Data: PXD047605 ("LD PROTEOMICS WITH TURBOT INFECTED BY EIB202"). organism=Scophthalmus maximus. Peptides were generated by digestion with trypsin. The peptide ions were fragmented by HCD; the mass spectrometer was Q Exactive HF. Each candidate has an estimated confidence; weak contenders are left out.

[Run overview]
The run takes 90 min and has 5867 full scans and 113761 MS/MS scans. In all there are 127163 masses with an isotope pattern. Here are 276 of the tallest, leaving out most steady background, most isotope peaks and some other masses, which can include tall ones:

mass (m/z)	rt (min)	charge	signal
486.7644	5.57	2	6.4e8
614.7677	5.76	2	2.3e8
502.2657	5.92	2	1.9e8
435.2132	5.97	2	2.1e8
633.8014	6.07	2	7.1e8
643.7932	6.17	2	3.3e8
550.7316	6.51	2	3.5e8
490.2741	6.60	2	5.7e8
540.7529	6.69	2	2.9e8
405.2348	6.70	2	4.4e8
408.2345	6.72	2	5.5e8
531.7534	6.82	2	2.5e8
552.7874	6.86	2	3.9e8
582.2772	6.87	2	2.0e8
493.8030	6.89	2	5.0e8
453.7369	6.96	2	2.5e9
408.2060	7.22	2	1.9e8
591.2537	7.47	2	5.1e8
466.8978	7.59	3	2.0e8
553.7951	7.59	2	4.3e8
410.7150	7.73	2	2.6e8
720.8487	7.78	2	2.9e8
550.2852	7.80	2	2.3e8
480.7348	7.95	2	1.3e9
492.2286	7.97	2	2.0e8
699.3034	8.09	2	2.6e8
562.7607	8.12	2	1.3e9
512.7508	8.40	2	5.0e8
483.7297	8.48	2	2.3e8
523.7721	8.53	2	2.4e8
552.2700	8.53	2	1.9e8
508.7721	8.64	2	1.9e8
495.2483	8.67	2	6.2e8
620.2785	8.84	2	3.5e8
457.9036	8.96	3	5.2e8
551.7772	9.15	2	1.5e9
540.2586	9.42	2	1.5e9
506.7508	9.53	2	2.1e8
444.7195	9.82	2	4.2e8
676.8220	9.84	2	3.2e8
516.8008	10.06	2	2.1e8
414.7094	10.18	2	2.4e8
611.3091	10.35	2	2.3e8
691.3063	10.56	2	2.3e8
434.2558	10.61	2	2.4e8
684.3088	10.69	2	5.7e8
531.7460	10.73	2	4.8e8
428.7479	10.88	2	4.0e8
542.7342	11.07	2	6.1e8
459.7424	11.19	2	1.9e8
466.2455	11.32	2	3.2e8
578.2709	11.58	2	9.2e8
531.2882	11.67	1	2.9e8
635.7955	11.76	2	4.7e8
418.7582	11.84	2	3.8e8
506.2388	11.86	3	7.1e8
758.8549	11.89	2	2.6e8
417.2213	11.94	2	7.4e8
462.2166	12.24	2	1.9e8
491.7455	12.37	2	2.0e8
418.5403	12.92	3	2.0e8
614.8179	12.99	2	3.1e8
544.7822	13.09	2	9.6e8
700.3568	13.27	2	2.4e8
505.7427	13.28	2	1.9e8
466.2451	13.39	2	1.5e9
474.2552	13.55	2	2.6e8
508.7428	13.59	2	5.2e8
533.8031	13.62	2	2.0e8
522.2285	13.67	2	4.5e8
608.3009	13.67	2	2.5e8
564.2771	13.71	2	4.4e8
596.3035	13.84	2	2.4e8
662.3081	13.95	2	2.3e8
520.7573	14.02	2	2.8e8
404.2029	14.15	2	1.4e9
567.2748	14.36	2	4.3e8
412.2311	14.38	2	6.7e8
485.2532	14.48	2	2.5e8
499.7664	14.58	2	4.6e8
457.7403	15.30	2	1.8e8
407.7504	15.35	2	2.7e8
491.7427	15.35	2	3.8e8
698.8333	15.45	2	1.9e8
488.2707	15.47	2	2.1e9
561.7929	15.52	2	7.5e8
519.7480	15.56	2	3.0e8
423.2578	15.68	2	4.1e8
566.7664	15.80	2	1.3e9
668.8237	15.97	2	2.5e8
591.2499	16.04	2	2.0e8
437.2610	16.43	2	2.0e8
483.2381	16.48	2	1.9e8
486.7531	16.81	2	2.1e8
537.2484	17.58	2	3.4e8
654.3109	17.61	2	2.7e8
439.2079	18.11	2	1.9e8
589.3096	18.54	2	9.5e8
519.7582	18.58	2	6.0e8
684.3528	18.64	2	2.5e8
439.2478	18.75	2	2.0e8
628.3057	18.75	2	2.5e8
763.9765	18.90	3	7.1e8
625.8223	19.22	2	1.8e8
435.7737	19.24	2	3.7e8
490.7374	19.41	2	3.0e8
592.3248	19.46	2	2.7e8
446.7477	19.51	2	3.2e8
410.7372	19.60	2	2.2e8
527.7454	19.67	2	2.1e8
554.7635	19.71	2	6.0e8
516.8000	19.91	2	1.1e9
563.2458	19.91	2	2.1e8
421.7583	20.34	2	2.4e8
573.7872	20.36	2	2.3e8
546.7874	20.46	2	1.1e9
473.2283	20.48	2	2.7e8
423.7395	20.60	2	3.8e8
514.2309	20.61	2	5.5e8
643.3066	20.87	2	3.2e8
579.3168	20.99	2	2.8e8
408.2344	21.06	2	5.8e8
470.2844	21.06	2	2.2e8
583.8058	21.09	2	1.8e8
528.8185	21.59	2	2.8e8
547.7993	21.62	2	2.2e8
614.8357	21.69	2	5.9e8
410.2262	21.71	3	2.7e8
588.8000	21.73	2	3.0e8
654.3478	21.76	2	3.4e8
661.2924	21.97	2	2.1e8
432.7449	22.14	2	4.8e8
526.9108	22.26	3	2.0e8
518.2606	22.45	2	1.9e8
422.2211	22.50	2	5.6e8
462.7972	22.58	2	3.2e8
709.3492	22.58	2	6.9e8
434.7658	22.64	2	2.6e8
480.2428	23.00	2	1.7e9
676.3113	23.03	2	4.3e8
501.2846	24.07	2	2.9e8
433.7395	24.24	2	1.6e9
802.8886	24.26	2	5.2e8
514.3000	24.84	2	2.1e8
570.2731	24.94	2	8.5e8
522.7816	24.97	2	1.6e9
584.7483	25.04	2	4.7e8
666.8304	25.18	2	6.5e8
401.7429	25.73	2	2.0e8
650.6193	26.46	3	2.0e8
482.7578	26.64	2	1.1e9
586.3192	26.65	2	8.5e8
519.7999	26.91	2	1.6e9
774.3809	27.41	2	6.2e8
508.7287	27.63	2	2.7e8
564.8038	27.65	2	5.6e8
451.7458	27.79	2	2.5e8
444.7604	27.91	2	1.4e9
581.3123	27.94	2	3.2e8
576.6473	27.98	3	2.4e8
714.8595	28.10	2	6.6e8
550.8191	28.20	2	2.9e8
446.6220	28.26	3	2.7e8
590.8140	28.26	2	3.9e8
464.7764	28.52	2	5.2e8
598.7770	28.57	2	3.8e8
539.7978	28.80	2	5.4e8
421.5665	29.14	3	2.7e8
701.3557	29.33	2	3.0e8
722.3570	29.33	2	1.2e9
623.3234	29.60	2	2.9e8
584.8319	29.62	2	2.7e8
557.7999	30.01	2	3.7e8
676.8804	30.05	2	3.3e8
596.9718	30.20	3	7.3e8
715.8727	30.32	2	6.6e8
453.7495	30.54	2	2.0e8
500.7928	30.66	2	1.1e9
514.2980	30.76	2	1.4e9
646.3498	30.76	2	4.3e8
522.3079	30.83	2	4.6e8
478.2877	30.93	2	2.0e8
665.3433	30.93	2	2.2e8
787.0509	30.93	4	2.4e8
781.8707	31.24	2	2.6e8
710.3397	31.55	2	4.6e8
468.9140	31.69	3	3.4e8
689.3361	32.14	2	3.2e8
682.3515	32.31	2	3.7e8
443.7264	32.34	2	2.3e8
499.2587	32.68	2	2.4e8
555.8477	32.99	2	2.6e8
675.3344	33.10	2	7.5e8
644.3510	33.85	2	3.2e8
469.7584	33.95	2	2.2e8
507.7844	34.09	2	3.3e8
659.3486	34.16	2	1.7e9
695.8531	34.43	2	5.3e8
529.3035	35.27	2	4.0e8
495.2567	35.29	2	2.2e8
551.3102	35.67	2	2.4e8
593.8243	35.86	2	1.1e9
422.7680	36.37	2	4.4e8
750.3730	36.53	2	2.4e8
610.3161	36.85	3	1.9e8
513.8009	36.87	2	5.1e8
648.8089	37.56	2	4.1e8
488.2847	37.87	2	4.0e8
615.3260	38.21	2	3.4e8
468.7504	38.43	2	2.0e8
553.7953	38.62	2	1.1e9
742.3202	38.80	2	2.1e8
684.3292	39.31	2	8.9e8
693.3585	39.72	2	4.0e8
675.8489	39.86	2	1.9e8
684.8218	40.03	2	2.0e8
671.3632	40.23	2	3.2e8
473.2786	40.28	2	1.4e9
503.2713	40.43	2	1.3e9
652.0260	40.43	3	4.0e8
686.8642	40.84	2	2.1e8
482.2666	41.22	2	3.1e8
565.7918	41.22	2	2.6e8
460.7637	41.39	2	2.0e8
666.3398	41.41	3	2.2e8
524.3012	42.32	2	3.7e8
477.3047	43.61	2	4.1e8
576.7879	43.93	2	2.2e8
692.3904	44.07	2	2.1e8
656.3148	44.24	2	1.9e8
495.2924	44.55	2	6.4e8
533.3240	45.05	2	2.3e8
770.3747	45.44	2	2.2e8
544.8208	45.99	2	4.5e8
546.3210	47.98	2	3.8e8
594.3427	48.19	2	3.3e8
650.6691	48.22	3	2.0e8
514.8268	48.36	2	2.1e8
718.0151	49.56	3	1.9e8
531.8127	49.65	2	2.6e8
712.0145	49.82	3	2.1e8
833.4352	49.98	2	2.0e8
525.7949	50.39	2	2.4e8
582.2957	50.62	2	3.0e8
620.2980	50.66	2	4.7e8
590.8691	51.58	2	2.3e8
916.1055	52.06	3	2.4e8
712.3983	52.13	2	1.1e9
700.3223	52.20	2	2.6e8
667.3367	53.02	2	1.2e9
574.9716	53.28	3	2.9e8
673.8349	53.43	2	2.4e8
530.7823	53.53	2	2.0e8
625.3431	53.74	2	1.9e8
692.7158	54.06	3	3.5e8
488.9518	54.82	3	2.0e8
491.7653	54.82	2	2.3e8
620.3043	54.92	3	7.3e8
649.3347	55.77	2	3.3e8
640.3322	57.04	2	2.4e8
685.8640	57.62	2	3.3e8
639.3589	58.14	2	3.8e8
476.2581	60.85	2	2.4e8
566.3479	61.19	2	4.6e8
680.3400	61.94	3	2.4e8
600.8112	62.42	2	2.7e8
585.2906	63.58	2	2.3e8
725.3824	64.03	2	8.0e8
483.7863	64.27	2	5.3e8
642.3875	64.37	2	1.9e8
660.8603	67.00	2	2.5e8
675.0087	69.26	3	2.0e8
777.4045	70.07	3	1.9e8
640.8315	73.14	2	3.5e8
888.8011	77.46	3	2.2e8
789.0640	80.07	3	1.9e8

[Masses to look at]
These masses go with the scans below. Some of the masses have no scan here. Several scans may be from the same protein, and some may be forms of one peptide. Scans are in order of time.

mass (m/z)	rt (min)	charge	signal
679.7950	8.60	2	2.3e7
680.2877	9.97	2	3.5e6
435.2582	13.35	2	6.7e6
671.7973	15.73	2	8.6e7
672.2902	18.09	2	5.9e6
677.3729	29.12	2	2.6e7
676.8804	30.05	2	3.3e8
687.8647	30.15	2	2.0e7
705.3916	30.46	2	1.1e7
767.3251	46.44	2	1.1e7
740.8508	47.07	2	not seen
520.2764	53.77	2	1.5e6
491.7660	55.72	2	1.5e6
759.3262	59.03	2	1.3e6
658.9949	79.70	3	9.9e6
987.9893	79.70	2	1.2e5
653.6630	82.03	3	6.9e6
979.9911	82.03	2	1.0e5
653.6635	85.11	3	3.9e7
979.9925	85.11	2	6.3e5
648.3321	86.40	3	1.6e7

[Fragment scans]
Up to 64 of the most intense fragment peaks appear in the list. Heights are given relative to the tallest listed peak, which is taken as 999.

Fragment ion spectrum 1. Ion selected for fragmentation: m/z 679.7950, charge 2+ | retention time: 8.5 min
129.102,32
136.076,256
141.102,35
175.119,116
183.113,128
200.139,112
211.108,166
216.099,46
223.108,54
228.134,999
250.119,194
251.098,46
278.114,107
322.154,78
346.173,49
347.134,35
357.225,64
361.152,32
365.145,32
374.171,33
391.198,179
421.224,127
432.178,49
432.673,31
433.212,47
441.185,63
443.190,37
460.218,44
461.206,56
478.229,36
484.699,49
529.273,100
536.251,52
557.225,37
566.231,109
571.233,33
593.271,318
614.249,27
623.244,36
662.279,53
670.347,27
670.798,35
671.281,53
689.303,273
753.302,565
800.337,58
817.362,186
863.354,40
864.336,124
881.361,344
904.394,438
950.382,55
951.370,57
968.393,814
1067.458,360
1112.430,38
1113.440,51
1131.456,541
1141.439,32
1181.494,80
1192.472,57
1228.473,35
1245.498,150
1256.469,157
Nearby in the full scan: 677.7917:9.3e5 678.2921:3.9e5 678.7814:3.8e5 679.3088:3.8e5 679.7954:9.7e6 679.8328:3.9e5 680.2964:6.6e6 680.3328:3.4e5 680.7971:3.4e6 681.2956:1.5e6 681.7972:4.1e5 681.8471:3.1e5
Call: INYSQC[+57.0215]GDVM[+15.9949]R (secure, 99%)
Assignments: 175.119 y1, 322.154 y2, 421.224 y3, 536.251 y4, 593.271 y5, 753.302 y6, 881.361 y7, 441.185 y7^2, 968.393 y8, 484.699 y8^2, 1131.456 y9, 566.231 y9^2, 1245.498 y10, 228.134 b2, 391.198 b3, 478.229 b4, 357.225 y3-CH4SO, 529.273 y5-CH4SO, 689.303 y6-CH4SO, 817.362 y7-CH4SO, 863.354 y7-H2O, 864.336 y7-NH3, 432.178 y7-H2O^2, 432.673 y7-NH3^2, 904.394 y8-CH4SO, 950.382 y8-H2O, 951.370 y8-NH3, 1067.458 y9-CH4SO, 1113.440 y9-H2O, 557.225 y9-H2O^2, 1181.494 y10-CH4SO, 1228.473 y10-NH3, 614.249 y10-H2O^2, 211.108 b2-NH3, 374.171 b3-NH3, 460.218 b4-H2O, 461.206 b4-NH3, 200.139 a2, 671.281 p-NH3^2, 216.099 internal SQ, 250.119 internal NY-CO, 278.114 internal NY, 347.134 internal NYS-H2O, 365.145 internal NYS, 136.076 imm. Y

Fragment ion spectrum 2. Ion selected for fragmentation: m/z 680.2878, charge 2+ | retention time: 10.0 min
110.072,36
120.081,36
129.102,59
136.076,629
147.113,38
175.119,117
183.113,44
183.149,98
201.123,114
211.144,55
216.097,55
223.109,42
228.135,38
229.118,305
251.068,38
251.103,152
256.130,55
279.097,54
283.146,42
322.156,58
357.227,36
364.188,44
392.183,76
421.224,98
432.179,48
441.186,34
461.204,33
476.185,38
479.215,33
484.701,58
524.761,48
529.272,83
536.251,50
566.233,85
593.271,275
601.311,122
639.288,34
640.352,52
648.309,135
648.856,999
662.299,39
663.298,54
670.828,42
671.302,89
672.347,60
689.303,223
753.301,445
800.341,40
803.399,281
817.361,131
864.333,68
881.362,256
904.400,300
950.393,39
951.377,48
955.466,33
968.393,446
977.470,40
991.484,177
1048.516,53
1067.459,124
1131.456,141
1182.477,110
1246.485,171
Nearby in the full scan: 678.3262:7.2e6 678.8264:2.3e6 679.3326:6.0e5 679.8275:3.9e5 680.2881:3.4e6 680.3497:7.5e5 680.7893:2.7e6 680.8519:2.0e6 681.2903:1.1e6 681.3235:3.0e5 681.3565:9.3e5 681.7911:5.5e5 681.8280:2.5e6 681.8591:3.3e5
Against scan 1, the neutral mass is about 0.99 Da heavier. Recurring here: scan 1's y5, y6, y7, y7^2, y8, y8^2, y9 and y9^2. Shifted by that mass: that scan's b2 to 229.118, b3 to 392.183, b4 to 479.215, y10 to 1246.485.
Call: IN[+0.9840]YSQC[+57.0215]GDVM[+15.9949]R (secure, 99%)
Assignments: 175.119 y1, 322.156 y2, 421.224 y3, 536.251 y4, 593.271 y5, 753.301 y6, 881.362 y7, 441.186 y7^2, 968.393 y8, 484.701 y8^2, 1131.456 y9, 566.233 y9^2, 1246.485 y10, 229.118 b2, 392.183 b3, 479.215 b4, 357.227 y3-CH4SO, 529.272 y5-CH4SO, 689.303 y6-CH4SO, 817.361 y7-CH4SO, 864.333 y7-NH3, 432.179 y7-H2O^2, 904.400 y8-CH4SO, 950.393 y8-H2O, 476.185 y8-NH3^2, 1067.459 y9-CH4SO, 461.204 b4-H2O, 201.123 a2, 364.188 a3, 216.097 internal SQ, 223.109 internal YS-CO, 251.103 internal YS, 279.097 internal N[+0.9840]Y, 136.076 imm. Y

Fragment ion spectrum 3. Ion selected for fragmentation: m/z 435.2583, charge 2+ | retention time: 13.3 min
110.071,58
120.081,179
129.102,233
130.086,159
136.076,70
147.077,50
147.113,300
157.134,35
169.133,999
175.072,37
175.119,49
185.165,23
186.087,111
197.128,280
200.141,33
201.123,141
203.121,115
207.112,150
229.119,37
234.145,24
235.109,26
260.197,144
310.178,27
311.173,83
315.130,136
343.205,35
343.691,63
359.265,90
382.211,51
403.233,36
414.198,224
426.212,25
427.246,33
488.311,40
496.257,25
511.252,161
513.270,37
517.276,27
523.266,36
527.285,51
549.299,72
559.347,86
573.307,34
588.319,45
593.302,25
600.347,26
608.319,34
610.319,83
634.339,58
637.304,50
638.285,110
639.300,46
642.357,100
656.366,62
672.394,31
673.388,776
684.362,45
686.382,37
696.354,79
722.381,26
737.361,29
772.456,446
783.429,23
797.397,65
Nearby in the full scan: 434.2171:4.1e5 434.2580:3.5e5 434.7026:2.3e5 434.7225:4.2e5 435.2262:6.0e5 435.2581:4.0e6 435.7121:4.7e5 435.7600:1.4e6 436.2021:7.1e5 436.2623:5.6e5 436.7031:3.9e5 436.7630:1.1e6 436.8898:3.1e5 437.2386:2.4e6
Call: PVNAEVLK (secure, 99%)
Assignments: 147.113 y1, 260.197 y2, 359.265 y3, 488.311 y4, 559.347 y5, 673.388 y6, 772.456 y7, 197.128 b2, 311.173 b3, 382.211 b4, 511.252 b5, 610.319 b6, 129.102 y1-H2O, 130.086 y1-NH3, 656.366 y6-NH3, 169.133 a2, 186.087 internal NA, 201.123 internal EV-CO, 229.119 internal EV, 315.130 internal NAE, 414.198 internal VNAE

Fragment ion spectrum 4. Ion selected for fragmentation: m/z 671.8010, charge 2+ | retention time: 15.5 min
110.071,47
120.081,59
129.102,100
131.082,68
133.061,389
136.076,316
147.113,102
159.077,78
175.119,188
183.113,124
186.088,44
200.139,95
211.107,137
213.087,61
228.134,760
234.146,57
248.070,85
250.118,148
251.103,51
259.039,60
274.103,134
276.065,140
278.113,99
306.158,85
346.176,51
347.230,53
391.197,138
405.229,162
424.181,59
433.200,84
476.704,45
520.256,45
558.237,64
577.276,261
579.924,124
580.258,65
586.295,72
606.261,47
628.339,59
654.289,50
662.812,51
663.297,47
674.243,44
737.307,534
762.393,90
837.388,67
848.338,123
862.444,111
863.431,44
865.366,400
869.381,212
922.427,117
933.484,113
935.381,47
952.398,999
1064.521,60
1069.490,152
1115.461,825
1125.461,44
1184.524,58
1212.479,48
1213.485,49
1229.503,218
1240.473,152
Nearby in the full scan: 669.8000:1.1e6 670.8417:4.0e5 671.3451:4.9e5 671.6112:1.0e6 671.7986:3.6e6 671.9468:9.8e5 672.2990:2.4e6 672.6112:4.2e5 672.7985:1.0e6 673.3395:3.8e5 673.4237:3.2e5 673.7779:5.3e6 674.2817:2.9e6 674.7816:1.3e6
Against scan 1, this peptide measures about 15.99 Da lighter. Shared peaks include that scan's b2, b3 and y1. Shifted by that mass: scan 1's y2 to 306.158, y3 to 405.229, y4 to 520.256, y5 to 577.276, y6 to 737.307.
Call: INYSQC[+57.0215]GDVMR (secure, 99%)
Assignments: 175.119 y1, 306.158 y2, 405.229 y3, 520.256 y4, 577.276 y5, 737.307 y6, 865.366 y7, 952.398 y8, 476.704 y8^2, 1115.461 y9, 558.237 y9^2, 1229.503 y10, 228.134 b2, 391.197 b3, 848.338 y7-NH3, 424.181 y7-H2O^2, 1212.479 y10-NH3, 211.107 b2-NH3, 200.139 a2, 250.118 internal NY-CO, 251.103 internal YS, 278.113 internal NY, 136.076 imm. Y, 1213.485 y10-NH3+i

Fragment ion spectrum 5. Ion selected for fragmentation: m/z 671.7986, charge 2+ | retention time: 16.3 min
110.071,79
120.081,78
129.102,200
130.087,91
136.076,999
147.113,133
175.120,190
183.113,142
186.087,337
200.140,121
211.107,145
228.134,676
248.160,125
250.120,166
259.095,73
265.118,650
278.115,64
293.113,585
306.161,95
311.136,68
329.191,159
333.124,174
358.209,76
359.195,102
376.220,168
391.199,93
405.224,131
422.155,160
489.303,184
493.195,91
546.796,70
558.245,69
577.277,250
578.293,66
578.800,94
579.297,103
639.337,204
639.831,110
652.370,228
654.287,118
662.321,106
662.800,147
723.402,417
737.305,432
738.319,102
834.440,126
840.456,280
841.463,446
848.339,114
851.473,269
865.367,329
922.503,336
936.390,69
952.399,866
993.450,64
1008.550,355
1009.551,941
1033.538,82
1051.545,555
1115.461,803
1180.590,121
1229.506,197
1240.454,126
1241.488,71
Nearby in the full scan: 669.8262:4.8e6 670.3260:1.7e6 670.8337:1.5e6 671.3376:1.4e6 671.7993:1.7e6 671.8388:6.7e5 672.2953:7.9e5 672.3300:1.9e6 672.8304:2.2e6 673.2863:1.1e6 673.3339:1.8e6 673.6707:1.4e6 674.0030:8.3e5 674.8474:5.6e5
The same precursor as scan 4. Shared peaks include that scan's y2, y3, y5, y6, y7, y8, y9 and y10.
Call: INYSQC[+57.0215]GDVMR (secure, 99%)
Assignments: 175.120 y1, 306.161 y2, 405.224 y3, 577.277 y5, 737.305 y6, 865.367 y7, 952.399 y8, 1115.461 y9, 1229.506 y10, 228.134 b2, 391.199 b3, 848.339 y7-NH3, 211.107 b2-NH3, 200.140 a2, 662.800 p-H2O^2, 136.076 imm. Y
Further peaks fit a co-eluting peptide: YEEAQAYIQTK (2+), giving 147.113 y1, 248.160 y2, 293.113 b2, 376.220 y3, 422.155 b3, 489.303 y4, 493.195 b4, 652.370 y5, 723.402 y6, 922.503 y8, 1051.545 y9, 1180.590 y10

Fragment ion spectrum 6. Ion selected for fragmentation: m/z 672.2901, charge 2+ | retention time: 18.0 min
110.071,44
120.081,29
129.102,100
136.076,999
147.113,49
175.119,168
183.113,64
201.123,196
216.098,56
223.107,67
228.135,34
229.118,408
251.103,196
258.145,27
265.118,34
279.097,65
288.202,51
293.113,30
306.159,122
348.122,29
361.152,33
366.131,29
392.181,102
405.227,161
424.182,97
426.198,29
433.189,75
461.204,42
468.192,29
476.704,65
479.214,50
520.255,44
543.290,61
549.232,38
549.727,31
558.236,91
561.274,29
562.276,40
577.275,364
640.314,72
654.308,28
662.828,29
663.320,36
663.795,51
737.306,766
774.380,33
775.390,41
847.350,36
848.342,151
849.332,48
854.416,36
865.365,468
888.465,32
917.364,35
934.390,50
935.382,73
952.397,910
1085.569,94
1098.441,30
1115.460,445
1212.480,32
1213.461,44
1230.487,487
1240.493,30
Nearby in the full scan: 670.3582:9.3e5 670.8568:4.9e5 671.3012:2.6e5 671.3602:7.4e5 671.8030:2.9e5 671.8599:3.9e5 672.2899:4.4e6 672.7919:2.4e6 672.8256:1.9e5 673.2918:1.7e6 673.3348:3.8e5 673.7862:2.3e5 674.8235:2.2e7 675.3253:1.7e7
Against scan 4, the neutral mass is about 0.98 Da heavier. Shared peaks include that scan's y4, y5, y6, y7, y8, y8^2, y9 and y9^2. Moved by the same mass: that scan's b2 to 229.118, b3 to 392.181, y10 to 1230.487.
Call: IN[+0.9840]YSQC[+57.0215]GDVMR (secure, 99%)
Assignments: 175.119 y1, 306.159 y2, 405.227 y3, 520.255 y4, 577.275 y5, 737.306 y6, 865.365 y7, 433.189 y7^2, 952.397 y8, 476.704 y8^2, 1115.460 y9, 558.236 y9^2, 1230.487 y10, 229.118 b2, 392.181 b3, 479.214 b4, 847.350 y7-H2O, 848.342 y7-NH3, 424.182 y7-H2O^2, 934.390 y8-H2O, 468.192 y8-NH3^2, 1098.441 y9-NH3, 549.232 y9-H2O^2, 1212.480 y10-H2O, 1213.461 y10-NH3, 461.204 b4-H2O, 201.123 a2, 216.098 internal SQ, 223.107 internal YS-CO, 251.103 internal YS, 279.097 internal N[+0.9840]Y, 348.122 internal N[+0.9840]YS-H2O, 366.131 internal N[+0.9840]YS, 136.076 imm. Y

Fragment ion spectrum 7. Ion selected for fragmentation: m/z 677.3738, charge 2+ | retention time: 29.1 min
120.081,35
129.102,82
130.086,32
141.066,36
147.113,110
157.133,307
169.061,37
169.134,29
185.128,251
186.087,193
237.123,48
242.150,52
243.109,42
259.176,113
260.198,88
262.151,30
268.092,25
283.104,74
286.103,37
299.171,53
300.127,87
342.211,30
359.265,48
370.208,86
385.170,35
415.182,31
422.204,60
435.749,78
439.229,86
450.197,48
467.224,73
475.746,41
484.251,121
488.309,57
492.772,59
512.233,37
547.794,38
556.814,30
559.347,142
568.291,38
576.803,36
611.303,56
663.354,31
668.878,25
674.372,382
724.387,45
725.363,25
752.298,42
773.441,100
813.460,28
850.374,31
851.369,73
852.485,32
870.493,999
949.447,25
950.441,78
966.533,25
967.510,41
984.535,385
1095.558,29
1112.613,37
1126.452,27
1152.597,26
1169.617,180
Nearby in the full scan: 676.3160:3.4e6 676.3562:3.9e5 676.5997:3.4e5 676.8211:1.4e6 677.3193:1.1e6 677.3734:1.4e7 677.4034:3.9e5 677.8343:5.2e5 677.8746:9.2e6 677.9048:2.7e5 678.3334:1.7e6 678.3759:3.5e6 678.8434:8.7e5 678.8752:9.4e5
Compared with scan 3, the neutral mass is about 484.23 Da heavier. The peaks in common include that scan's y1, y2, y3, y4 and y5.
Call: ALGQNPVN[+0.9840]AEVLK (secure, 99%)
Assignments: 147.113 y1, 260.198 y2, 359.265 y3, 488.309 y4, 559.347 y5, 674.372 y6, 773.441 y7, 870.493 y8, 435.749 y8^2, 984.535 y9, 492.772 y9^2, 1169.617 y11, 185.128 b2, 242.150 b3, 370.208 b4, 484.251 b5, 129.102 y1-H2O, 130.086 y1-NH3, 852.485 y8-H2O, 966.533 y9-H2O, 967.510 y9-NH3, 1095.558 y10-NH3, 547.794 y10-H2O^2, 1152.597 y11-NH3, 576.803 y11-NH3^2, 467.224 b5-NH3, 157.133 a2, 342.211 a4, 186.087 internal GQ, 243.109 internal QN, 299.171 internal LGQ, 415.182 internal VN[+0.9840]AE, 439.229 internal QNPV, 512.233 internal PVN[+0.9840]AE, 611.303 internal PVN[+0.9840]AEV

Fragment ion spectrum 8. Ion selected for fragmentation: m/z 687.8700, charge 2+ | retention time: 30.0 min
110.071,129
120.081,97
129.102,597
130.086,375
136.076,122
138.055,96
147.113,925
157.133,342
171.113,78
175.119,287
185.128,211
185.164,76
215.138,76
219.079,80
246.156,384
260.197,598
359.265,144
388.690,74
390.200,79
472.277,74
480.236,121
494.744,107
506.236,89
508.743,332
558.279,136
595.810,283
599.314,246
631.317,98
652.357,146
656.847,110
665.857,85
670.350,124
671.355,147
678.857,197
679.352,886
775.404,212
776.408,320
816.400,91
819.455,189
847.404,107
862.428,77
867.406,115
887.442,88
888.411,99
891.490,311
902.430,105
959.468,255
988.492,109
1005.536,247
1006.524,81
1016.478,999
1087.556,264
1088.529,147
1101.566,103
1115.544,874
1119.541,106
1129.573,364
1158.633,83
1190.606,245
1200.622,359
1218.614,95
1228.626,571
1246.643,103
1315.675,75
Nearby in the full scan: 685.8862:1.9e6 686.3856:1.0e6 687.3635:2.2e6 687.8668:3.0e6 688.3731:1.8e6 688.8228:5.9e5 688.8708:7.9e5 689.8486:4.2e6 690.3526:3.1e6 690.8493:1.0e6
Call: unassigned

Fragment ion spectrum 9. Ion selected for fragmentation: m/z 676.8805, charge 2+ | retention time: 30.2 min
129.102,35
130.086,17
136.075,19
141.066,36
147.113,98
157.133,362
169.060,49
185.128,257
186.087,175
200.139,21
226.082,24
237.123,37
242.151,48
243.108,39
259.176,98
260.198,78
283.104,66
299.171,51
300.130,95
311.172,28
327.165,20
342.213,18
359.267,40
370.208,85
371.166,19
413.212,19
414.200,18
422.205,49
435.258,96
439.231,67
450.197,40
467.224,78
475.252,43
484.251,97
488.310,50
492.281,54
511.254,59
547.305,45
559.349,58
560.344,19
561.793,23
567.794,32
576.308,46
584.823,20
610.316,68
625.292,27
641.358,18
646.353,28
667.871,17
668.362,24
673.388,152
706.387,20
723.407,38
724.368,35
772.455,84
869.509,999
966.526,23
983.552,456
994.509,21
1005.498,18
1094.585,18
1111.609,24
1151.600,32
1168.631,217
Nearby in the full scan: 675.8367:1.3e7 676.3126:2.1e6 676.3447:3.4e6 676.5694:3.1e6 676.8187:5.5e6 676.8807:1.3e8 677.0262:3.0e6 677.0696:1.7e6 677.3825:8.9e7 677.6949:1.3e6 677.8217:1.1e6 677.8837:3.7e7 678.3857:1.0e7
Relative to scan 7, the neutral mass is about 0.99 Da lighter. Recurring here: that scan's b3, b4, b5, y1, y2, y3, y4 and y5. Shifted by that mass, divided by the ion's charge: that scan's y6 to 673.388, y7 to 772.455, y8 to 869.509, y8^2 to 435.258, y9 to 983.552.
Call: ALGQNPVNAEVLK (secure, 99%)
Assignments: 147.113 y1, 260.198 y2, 359.267 y3, 488.310 y4, 559.349 y5, 673.388 y6, 772.455 y7, 869.509 y8, 435.258 y8^2, 983.552 y9, 492.281 y9^2, 1111.609 y10, 1168.631 y11, 584.823 y11^2, 641.358 y12^2, 185.128 b2, 242.151 b3, 370.208 b4, 484.251 b5, 129.102 y1-H2O, 130.086 y1-NH3, 966.526 y9-NH3, 1094.585 y10-NH3, 547.305 y10-H2O^2, 1151.600 y11-NH3, 576.308 y11-NH3^2, 467.224 b5-NH3, 157.133 a2, 342.213 a4, 667.871 p-H2O^2, 668.362 p-NH3^2, 186.087 internal GQ, 243.108 internal QN, 299.171 internal LGQ, 300.130 internal GQN, 311.172 internal NPV, 413.212 internal LGQN, 414.200 internal VNAE, 439.231 internal QNPV, 511.254 internal PVNAE, 610.316 internal PVNAEV

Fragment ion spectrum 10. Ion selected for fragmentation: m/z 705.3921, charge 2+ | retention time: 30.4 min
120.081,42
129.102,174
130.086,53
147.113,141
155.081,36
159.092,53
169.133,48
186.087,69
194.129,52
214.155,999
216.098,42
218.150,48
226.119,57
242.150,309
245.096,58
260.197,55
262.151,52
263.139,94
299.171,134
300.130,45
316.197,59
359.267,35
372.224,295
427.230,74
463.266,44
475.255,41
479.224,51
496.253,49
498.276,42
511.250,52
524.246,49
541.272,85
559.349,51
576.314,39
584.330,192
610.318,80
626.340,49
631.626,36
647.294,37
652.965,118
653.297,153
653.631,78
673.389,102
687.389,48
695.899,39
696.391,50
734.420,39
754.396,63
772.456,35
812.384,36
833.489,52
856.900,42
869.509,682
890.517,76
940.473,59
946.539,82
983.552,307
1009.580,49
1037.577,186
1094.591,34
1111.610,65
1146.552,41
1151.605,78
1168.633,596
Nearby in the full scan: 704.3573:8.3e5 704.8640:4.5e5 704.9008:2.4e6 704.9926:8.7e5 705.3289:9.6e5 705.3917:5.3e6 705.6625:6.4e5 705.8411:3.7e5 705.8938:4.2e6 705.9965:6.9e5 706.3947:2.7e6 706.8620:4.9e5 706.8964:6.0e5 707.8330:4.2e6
Compared with scan 9, the neutral mass is about 57.02 Da heavier. The peaks in common include that scan's y3, y5, y6, y7, y8, y9, y10 and y11. Moved by the same mass: that scan's b2 to 242.150, b3 to 299.171, b4 to 427.230, b5 to 541.272.
Call: [+57.0215]-ALGQNPVNAEVLK (uncertain, 55%)
Assignments: 147.113 y1, 260.197 y2, 359.267 y3, 559.349 y5, 673.389 y6, 772.456 y7, 869.509 y8, 983.552 y9, 1111.610 y10, 1168.633 y11, 242.150 b2, 299.171 b3, 427.230 b4, 541.272 b5, 129.102 y1-H2O, 130.086 y1-NH3, 1094.591 y10-NH3, 1151.605 y11-NH3, 524.246 b5-NH3, 214.155 a2, 696.391 p-H2O^2, 186.087 internal GQ, 300.130 internal GQN, 511.250 internal PVNAE, 610.318 internal PVNAEV

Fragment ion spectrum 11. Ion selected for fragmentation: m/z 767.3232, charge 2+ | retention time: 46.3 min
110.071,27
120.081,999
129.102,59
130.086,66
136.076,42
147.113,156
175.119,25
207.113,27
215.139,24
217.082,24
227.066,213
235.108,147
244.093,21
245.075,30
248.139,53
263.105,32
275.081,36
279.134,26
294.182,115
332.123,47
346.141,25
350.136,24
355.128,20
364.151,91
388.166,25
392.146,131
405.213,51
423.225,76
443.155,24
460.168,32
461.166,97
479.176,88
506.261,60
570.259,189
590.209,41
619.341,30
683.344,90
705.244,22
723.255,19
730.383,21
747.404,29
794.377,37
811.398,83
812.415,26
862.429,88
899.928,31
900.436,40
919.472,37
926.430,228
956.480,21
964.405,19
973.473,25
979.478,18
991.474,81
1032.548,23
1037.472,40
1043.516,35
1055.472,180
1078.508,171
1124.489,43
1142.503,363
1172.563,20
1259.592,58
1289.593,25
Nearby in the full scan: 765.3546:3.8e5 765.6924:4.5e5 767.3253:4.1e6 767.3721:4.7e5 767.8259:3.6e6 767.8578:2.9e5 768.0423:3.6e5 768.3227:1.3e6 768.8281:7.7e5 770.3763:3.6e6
Call: [+42.0106]-SDFSEDQIM[+15.9949]EFK (secure, 99%)
Assignments: 147.113 y1, 294.182 y2, 423.225 y3, 570.259 y4, 683.344 y5, 811.398 y6, 926.430 y7, 1055.472 y8, 1142.503 y9, 245.075 b2, 392.146 b3, 479.176 b4, 129.102 y1-H2O, 130.086 y1-NH3, 405.213 y3-H2O, 506.261 y4-CH4SO, 619.341 y5-CH4SO, 747.404 y6-CH4SO, 794.377 y6-NH3, 862.429 y7-CH4SO, 991.474 y8-CH4SO, 1078.508 y9-CH4SO, 1124.489 y9-H2O, 227.066 b2-H2O, 461.166 b4-H2O, 590.209 b5-H2O, 705.244 b6-H2O, 217.082 a2, 364.151 a3, 207.113 internal FS-CO, 235.108 internal FS, 244.093 internal DQ, 263.105 internal DF, 332.123 internal DFS-H2O, 350.136 internal DFS, 460.168 internal SEDQ, 120.081 imm. F

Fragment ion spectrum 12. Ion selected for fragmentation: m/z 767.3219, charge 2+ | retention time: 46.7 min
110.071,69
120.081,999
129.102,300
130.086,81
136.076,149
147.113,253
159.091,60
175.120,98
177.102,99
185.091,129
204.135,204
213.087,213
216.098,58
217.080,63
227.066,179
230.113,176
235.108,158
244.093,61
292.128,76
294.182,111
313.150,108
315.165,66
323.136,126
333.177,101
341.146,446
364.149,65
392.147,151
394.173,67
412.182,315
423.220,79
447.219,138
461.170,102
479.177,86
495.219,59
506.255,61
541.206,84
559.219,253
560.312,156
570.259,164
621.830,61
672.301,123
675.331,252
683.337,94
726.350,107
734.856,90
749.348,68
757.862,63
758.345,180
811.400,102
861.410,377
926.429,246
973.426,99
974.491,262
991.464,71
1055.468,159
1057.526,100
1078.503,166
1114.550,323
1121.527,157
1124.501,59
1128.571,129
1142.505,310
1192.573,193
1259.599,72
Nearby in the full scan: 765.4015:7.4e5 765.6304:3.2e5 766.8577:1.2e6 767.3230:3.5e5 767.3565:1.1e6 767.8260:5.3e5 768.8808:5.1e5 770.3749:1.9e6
The same precursor as scan 11 and at about the same time. The peaks in common include that scan's y2, y3, y4, y5, y6, y7, y8 and y9.
Call: [+42.0106]-SDFSEDQIM[+15.9949]EFK (secure, 99%)
Assignments: 147.113 y1, 294.182 y2, 423.220 y3, 570.259 y4, 683.337 y5, 811.400 y6, 926.429 y7, 1055.468 y8, 1142.505 y9, 392.147 b3, 479.177 b4, 129.102 y1-H2O, 130.086 y1-NH3, 1078.503 y9-CH4SO, 1124.501 y9-H2O, 227.066 b2-H2O, 461.170 b4-H2O, 217.080 a2, 364.149 a3, 120.081 imm. F

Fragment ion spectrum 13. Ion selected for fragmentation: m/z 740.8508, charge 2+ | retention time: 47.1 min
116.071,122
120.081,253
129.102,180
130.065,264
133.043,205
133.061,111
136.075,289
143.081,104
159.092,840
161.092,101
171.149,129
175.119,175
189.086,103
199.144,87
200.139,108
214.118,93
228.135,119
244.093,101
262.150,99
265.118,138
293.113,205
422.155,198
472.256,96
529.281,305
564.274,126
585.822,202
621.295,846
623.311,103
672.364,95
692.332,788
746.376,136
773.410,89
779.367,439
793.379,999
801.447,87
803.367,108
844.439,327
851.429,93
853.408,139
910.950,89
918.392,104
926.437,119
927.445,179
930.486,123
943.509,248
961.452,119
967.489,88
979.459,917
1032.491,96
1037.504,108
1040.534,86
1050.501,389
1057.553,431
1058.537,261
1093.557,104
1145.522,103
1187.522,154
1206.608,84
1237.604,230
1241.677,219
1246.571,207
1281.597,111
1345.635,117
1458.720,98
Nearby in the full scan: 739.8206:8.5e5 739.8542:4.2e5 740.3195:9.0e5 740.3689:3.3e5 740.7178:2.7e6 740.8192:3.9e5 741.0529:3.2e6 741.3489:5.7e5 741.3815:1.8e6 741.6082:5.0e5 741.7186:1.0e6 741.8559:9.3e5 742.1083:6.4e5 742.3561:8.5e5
Call: DQGSYEDIVEGLR (probable, 90%)
Assignments: 175.119 y1, 801.447 y7, 930.486 y8, 1093.557 y9, 1237.604 y11, 244.093 b2, 136.075 imm. Y

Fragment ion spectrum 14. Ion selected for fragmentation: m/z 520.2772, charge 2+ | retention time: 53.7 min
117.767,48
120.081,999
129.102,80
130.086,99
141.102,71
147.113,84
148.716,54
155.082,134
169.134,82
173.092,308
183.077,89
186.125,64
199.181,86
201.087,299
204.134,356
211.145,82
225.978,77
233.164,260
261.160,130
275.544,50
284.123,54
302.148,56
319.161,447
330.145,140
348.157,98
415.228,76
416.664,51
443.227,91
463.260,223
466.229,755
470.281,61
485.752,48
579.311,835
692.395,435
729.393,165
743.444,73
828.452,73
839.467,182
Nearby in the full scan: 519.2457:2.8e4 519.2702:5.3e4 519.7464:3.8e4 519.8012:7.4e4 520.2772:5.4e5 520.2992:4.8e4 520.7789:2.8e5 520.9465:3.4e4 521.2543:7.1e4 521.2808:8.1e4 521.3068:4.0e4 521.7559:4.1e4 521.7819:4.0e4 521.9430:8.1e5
Call: EAFLLFD[+57.0215]K (favoured, 70%) / EAFLLFDK[+57.0215] (outside chance, 5%)
These differ only in where the modification sits.
Assignments (top candidate): 147.113 y1, 319.161 y2, 466.229 y3, 579.311 y4, 692.395 y5, 839.467 y6, 201.087 b2, 348.157 b3, 129.102 y1-H2O, 130.086 y1-NH3, 183.077 b2-H2O, 330.145 b3-H2O, 443.227 b4-H2O, 173.092 a2, 233.164 internal FL-CO, 261.160 internal FL, 120.081 imm. F

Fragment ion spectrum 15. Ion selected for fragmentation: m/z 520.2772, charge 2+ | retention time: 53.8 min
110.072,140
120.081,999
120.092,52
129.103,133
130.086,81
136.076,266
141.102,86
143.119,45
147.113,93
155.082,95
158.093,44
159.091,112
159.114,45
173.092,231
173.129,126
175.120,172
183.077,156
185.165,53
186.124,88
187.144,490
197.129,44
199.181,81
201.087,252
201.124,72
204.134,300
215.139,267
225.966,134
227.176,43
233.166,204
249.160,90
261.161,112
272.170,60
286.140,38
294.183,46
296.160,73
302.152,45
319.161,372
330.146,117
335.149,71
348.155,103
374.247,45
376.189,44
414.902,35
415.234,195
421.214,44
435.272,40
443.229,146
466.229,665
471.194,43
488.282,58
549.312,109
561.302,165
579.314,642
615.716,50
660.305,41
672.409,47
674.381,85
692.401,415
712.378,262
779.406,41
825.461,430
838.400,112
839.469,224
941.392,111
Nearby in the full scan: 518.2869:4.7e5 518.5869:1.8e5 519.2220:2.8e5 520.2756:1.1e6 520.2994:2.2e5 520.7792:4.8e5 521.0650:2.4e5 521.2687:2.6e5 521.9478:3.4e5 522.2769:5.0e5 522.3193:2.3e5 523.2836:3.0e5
Call: EAFLLFD[+57.0215]K (favoured, 70%)
Assignments: 147.113 y1, 319.161 y2, 466.229 y3, 579.314 y4, 692.401 y5, 839.469 y6, 201.087 b2, 348.155 b3, 129.103 y1-H2O, 130.086 y1-NH3, 561.302 y4-H2O, 674.381 y5-H2O, 183.077 b2-H2O, 330.146 b3-H2O, 443.229 b4-H2O, 173.092 a2, 199.181 internal LL-CO, 227.176 internal LL, 233.166 internal FL-CO, 261.161 internal FL, 374.247 internal FLL, 120.081 imm. F

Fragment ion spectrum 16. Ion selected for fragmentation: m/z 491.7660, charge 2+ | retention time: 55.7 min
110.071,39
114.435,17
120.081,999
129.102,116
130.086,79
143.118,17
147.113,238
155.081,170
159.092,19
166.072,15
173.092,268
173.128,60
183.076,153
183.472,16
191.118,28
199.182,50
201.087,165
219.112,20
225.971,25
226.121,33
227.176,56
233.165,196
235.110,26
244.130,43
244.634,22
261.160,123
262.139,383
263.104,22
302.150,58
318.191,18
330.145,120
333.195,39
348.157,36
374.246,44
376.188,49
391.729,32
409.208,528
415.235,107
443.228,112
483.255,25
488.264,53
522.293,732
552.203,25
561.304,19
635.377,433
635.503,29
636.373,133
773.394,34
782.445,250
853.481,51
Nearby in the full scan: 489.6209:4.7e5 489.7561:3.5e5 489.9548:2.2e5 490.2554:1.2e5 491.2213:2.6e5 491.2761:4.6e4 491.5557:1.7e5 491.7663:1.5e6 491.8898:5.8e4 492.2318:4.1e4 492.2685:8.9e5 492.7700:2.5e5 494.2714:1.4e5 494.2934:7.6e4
Call: EAFLLFDK (secure, 99%)
Assignments: 147.113 y1, 262.139 y2, 409.208 y3, 522.293 y4, 635.377 y5, 318.191 y5^2, 782.445 y6, 391.729 y6^2, 853.481 y7, 201.087 b2, 348.157 b3, 129.102 y1-H2O, 130.086 y1-NH3, 244.130 y2-H2O, 183.076 b2-H2O, 330.145 b3-H2O, 443.228 b4-H2O, 173.092 a2, 483.255 p-NH3^2, 191.118 internal AF-CO, 199.182 internal LL-CO, 219.112 internal AF, 227.176 internal LL, 233.165 internal FL-CO, 235.110 internal FD-CO, 261.160 internal FL, 263.104 internal FD, 374.246 internal FLL, 376.188 internal LFD, 120.081 imm. F

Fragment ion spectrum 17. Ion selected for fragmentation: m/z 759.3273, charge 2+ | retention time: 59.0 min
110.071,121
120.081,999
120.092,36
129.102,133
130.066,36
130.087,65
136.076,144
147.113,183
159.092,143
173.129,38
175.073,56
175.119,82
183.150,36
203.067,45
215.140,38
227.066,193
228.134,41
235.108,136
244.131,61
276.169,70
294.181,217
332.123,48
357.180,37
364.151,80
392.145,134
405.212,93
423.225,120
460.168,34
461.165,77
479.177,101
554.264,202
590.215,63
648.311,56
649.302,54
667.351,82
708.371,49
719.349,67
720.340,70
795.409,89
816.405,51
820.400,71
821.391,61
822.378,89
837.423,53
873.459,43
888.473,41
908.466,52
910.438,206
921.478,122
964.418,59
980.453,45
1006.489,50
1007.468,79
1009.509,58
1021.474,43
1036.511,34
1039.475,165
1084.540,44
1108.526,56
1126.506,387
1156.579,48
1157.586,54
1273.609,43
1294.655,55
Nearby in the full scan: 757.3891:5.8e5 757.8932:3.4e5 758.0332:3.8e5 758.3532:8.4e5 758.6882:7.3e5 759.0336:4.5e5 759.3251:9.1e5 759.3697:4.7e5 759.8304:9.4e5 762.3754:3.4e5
Against scan 12, this peptide measures about 15.99 Da lighter. The peaks in common include that scan's b3, b4, y1, y2 and y3. Moved by the same mass: that scan's y4 to 554.264, y5 to 667.351, y6 to 795.409, y7 to 910.438, y8 to 1039.475.
Call: [+42.0106]-SDFSEDQIMEFK (secure, 99%)
Assignments: 147.113 y1, 294.181 y2, 423.225 y3, 554.264 y4, 667.351 y5, 795.409 y6, 910.438 y7, 1039.475 y8, 1126.506 y9, 392.145 b3, 479.177 b4, 129.102 y1-H2O, 130.087 y1-NH3, 276.169 y2-H2O, 405.212 y3-H2O, 1021.474 y8-H2O, 227.066 b2-H2O, 461.165 b4-H2O, 590.215 b5-H2O, 364.151 a3, 235.108 internal FS, 357.180 internal DQI, 460.168 internal SEDQ, 120.081 imm. F

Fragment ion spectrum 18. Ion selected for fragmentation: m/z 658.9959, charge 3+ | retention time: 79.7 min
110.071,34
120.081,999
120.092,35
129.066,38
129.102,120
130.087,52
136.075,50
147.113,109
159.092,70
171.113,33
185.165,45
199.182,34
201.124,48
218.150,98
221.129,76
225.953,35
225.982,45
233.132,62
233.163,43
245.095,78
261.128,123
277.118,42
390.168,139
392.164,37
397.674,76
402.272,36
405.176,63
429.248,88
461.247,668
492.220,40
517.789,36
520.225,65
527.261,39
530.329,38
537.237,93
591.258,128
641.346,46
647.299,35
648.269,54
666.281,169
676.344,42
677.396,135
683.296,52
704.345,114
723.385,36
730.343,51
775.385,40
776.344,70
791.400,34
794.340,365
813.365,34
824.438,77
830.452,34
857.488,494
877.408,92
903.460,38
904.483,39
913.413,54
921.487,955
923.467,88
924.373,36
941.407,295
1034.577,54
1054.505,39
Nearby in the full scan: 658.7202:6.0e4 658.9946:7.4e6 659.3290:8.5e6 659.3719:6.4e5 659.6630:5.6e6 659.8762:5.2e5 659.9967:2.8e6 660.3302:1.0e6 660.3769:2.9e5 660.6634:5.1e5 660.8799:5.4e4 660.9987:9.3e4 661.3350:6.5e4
Call: M[+15.9949]LEFEQFLPM[+15.9949]FQAIAK (secure, 99%)
Assignments: 147.113 y1, 218.150 y2, 402.272 y4, 530.329 y5, 677.396 y6, 824.438 y7, 921.487 y8, 461.247 y8^2, 1034.577 y9, 517.789 y9^2, 261.128 b2, 390.168 b3, 537.237 b4, 666.281 b5, 794.340 b6, 941.407 b7, 129.102 y1-H2O, 130.087 y1-NH3, 201.124 y2-NH3, 857.488 y8-CH4SO, 429.248 y8-CH4SO^2, 648.269 b5-H2O, 730.343 b6-CH4SO, 877.408 b7-CH4SO, 924.373 b7-NH3, 233.132 a2, 913.413 a7, 245.095 internal PM[+15.9949], 277.118 internal EF, 392.164 internal PM[+15.9949]F, 405.176 internal FEQ, 520.225 internal PM[+15.9949]FQ, 591.258 internal PM[+15.9949]FQA, 704.345 internal PM[+15.9949]FQAI, 120.081 imm. F

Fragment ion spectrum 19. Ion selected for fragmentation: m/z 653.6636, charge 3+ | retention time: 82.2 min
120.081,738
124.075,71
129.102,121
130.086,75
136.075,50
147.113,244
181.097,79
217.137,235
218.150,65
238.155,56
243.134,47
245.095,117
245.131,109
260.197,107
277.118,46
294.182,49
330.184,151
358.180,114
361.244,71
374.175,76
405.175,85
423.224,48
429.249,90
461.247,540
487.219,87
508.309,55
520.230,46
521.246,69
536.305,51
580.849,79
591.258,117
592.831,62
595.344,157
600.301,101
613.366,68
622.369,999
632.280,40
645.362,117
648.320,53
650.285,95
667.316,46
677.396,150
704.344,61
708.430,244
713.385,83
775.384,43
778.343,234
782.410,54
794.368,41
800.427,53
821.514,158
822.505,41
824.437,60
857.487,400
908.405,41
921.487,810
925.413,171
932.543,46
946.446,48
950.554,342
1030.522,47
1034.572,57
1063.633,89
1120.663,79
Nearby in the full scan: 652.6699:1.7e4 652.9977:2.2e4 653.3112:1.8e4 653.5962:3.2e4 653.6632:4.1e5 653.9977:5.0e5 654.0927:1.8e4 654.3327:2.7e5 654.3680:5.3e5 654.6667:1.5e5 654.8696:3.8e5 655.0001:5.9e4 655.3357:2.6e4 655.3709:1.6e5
Compared with scan 18, this peptide measures about 16.00 Da lighter. The peaks in common include scan 18's y1, y2, y6, y7, y8, y8^2 and y9. Moved by the same mass: that scan's b2 to 245.131, b3 to 374.175, b4 to 521.246, b5 to 650.285, b6 to 778.343.
Call: MLEFEQFLPM[+15.9949]FQAIAK (secure, 99%)
Assignments: 147.113 y1, 218.150 y2, 677.396 y6, 824.437 y7, 921.487 y8, 461.247 y8^2, 1034.572 y9, 245.131 b2, 374.175 b3, 521.246 b4, 650.285 b5, 778.343 b6, 925.413 b7, 129.102 y1-H2O, 130.086 y1-NH3, 857.487 y8-CH4SO, 429.249 y8-CH4SO^2, 632.280 b5-H2O, 217.137 a2, 243.134 internal LE, 245.095 internal PM[+15.9949], 277.118 internal EF, 358.180 internal LPM[+15.9949], 405.175 internal FEQ, 591.258 internal PM[+15.9949]FQA, 704.344 internal PM[+15.9949]FQAI, 120.081 imm. F

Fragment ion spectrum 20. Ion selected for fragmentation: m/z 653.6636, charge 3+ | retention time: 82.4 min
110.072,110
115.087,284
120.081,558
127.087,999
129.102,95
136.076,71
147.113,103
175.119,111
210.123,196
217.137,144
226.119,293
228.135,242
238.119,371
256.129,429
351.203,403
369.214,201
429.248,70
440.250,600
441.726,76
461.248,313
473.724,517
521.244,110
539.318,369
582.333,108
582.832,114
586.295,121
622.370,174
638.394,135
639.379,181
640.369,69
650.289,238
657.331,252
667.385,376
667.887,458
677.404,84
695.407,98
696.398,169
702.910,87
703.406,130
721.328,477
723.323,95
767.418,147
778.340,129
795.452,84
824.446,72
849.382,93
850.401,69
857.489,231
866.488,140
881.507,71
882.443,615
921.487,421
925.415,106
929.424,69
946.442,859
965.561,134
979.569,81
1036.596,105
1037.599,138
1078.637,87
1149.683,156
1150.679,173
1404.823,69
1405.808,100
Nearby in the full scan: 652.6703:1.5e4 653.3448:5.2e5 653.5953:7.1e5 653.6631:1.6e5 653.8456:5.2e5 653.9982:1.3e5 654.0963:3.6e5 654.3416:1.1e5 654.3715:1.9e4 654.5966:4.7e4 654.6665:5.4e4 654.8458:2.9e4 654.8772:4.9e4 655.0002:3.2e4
The same precursor as scan 19 and at about the same time. Recurring here: that scan's b5, b6, b7, y1, y6, y7, y8 and y8^2.
Call: MLEFEQFLPM[+15.9949]FQAIAK (secure, 99%)
Assignments: 147.113 y1, 677.404 y6, 824.446 y7, 921.487 y8, 461.248 y8^2, 521.244 b4, 650.289 b5, 778.340 b6, 925.415 b7, 129.102 y1-H2O, 857.489 y8-CH4SO, 429.248 y8-CH4SO^2, 217.137 a2, 120.081 imm. F

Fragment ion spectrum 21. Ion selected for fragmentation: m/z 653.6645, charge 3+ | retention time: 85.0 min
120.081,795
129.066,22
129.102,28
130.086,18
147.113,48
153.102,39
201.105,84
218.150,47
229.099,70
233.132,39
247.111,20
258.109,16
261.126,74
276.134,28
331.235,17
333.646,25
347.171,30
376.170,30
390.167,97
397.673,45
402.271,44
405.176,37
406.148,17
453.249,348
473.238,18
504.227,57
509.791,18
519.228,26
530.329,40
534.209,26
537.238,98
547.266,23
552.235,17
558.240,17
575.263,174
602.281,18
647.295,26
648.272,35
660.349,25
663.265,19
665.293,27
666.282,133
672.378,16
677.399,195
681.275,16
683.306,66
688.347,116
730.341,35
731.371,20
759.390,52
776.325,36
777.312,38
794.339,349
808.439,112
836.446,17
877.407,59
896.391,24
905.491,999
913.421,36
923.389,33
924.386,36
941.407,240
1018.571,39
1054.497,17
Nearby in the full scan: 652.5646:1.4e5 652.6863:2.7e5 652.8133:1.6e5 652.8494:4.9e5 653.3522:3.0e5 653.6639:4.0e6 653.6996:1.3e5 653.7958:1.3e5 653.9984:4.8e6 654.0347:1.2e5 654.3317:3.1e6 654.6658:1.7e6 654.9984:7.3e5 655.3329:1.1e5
Same precursor as scan 19, but 3 min later. A modification may sit on another residue here, which would move the fragments between the two sites. Recurring here: scan 19's y1, y2 and y6.
Call: M[+15.9949]LEFEQFLPMFQAIAK (secure, 99%)
Assignments: 147.113 y1, 218.150 y2, 331.235 y3, 402.271 y4, 530.329 y5, 677.399 y6, 808.439 y7, 905.491 y8, 453.249 y8^2, 1018.571 y9, 509.791 y9^2, 261.126 b2, 390.167 b3, 537.238 b4, 666.282 b5, 794.339 b6, 941.407 b7, 1054.497 b8, 129.102 y1-H2O, 130.086 y1-NH3, 473.238 b4-CH4SO, 519.228 b4-H2O, 602.281 b5-CH4SO, 648.272 b5-H2O, 730.341 b6-CH4SO, 776.325 b6-H2O, 777.312 b6-NH3, 877.407 b7-CH4SO, 923.389 b7-H2O, 924.386 b7-NH3, 233.132 a2, 201.105 internal PM-CO, 229.099 internal PM, 258.109 internal EQ, 276.134 internal QF, 347.171 internal FQA, 376.170 internal PMF, 405.176 internal FEQ, 504.227 internal PMFQ, 575.263 internal PMFQA, 688.347 internal PMFQAI, 120.081 imm. F

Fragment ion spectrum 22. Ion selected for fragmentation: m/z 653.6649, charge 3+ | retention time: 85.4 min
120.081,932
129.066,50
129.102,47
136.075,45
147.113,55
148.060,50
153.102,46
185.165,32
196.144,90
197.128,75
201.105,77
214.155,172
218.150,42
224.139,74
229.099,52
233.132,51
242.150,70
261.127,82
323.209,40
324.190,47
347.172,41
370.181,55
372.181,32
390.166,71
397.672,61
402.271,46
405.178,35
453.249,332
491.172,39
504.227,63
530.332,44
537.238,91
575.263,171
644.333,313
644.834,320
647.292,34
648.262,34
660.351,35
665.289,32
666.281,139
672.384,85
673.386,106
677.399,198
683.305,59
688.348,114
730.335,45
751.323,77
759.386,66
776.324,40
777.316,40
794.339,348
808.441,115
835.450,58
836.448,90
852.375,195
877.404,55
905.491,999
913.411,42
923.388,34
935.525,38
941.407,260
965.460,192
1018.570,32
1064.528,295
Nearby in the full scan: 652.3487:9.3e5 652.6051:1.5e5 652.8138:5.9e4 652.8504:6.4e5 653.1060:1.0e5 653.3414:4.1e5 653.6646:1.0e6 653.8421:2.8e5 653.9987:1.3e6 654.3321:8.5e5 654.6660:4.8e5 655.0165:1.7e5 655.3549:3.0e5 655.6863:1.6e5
Same precursor as scan 21 and at about the same time. Recurring here: that scan's y2, y4, y5, y6, y7, y8, y8^2 and y9.
Call: M[+15.9949]LEFEQFLPMFQAIAK (secure, 99%)
Assignments: 147.113 y1, 218.150 y2, 402.271 y4, 530.332 y5, 677.399 y6, 808.441 y7, 905.491 y8, 453.249 y8^2, 1018.570 y9, 261.127 b2, 390.166 b3, 537.238 b4, 666.281 b5, 794.339 b6, 941.407 b7, 129.102 y1-H2O, 197.128 b2-CH4SO, 776.324 b6-H2O, 777.316 b6-NH3, 877.404 b7-CH4SO, 923.388 b7-H2O, 233.132 a2, 913.411 a7, 201.105 internal PM-CO, 229.099 internal PM, 347.172 internal FQA, 405.178 internal FEQ, 504.227 internal PMFQ, 575.263 internal PMFQA, 688.348 internal PMFQAI, 120.081 imm. F

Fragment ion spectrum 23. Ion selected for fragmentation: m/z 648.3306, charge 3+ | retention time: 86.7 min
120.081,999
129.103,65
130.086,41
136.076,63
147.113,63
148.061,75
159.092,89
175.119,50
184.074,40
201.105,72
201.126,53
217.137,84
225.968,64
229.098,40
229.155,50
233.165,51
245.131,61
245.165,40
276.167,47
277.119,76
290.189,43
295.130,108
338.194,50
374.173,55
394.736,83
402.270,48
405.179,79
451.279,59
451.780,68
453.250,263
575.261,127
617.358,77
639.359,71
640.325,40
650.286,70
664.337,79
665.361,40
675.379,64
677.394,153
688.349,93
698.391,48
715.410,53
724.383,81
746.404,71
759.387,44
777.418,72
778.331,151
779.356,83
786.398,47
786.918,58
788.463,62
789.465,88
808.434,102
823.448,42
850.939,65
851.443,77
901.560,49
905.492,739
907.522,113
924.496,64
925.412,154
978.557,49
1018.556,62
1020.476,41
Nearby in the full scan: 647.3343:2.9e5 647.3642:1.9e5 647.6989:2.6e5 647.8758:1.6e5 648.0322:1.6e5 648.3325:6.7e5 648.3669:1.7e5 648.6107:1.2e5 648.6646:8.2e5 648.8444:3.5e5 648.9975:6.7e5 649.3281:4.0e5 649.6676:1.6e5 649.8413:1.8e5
Relative to scan 19, this peptide measures about 16.00 Da lighter. Recurring here: scan 19's b2, b3, b5, b6, b7, y1 and y6. Moved by the same mass, divided by the ion's charge: that scan's y7 to 808.434, y8 to 905.492, y8^2 to 453.250.
Call: MLEFEQFLPMFQAIAK (secure, 99%)
Assignments: 147.113 y1, 402.270 y4, 677.394 y6, 808.434 y7, 905.492 y8, 453.250 y8^2, 245.131 b2, 374.173 b3, 650.286 b5, 778.331 b6, 925.412 b7, 129.103 y1-H2O, 130.086 y1-NH3, 201.126 y2-NH3, 1020.476 b8-H2O, 217.137 a2, 201.105 internal PM-CO, 229.098 internal PM, 277.119 internal EF, 405.179 internal FEQ, 575.261 internal PMFQA, 688.349 internal PMFQAI, 120.081 imm. F

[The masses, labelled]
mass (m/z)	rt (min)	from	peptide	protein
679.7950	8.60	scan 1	INYSQC[+57.0215]GDVM[+15.9949]R	Putative myosin light polypeptide 6-like (A0A2U9C0Z9)
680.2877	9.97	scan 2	IN[+0.9840]YSQC[+57.0215]GDVM[+15.9949]R	Putative myosin light polypeptide 6-like (A0A2U9C0Z9)
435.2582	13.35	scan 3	PVNAEVLK	Putative myosin light polypeptide 6-like (A0A2U9C0Z9)
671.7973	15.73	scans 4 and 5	INYSQC[+57.0215]GDVMR	Putative myosin light polypeptide 6-like (A0A2U9C0Z9)
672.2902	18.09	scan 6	IN[+0.9840]YSQC[+57.0215]GDVMR	Putative myosin light polypeptide 6-like (A0A2U9C0Z9)
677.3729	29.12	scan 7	ALGQNPVN[+0.9840]AEVLK	Putative myosin light polypeptide 6-like (A0A2U9C0Z9)
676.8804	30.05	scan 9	ALGQNPVNAEVLK	Putative myosin light polypeptide 6-like (A0A2U9C0Z9)
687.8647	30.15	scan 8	no label	-
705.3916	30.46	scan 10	[+57.0215]-ALGQNPVNAEVLK (uncertain)	Putative myosin light polypeptide 6-like (A0A2U9C0Z9), if the peptide is right
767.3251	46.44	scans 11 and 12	[+42.0106]-SDFSEDQIM[+15.9949]EFK	Putative myosin light polypeptide 6-like (A0A2U9C0Z9)
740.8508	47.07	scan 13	DQGSYEDIVEGLR	a variant or close relative of Putative myosin light polypeptide 6-like (A0A2U9C0Z9)
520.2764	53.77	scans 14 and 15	EAFLLFD[+57.0215]K (uncertain)	Putative myosin light polypeptide 6-like (A0A2U9C0Z9), if the peptide is right
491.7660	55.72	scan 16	EAFLLFDK	Putative myosin light polypeptide 6-like (A0A2U9C0Z9)
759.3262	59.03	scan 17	[+42.0106]-SDFSEDQIMEFK	Putative myosin light polypeptide 6-like (A0A2U9C0Z9)
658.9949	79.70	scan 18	M[+15.9949]LEFEQFLPM[+15.9949]FQAIAK	Putative myosin light polypeptide 6-like (A0A2U9C0Z9)
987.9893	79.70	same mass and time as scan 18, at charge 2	M[+15.9949]LEFEQFLPM[+15.9949]FQAIAK	Putative myosin light polypeptide 6-like (A0A2U9C0Z9)
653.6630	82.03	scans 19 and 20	MLEFEQFLPM[+15.9949]FQAIAK	Putative myosin light polypeptide 6-like (A0A2U9C0Z9)
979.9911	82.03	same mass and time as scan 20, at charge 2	MLEFEQFLPM[+15.9949]FQAIAK	Putative myosin light polypeptide 6-like (A0A2U9C0Z9)
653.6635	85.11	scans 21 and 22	M[+15.9949]LEFEQFLPMFQAIAK	Putative myosin light polypeptide 6-like (A0A2U9C0Z9)
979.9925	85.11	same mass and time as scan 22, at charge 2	M[+15.9949]LEFEQFLPMFQAIAK	Putative myosin light polypeptide 6-like (A0A2U9C0Z9)
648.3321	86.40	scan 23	MLEFEQFLPMFQAIAK	Putative myosin light polypeptide 6-like (A0A2U9C0Z9)

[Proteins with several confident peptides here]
- Scans 1, 2, 3, 4, 5, 6, 7, 9, 11, 12, 13, 16, 17, 18, 19, 20, 21, 22 and 23: 7 peptides of Putative myosin light polypeptide 6-like (SMAX5B_014436, A0A2U9C0Z9) or of its close relatives. Scans 10, 14 and 15 may belong here too.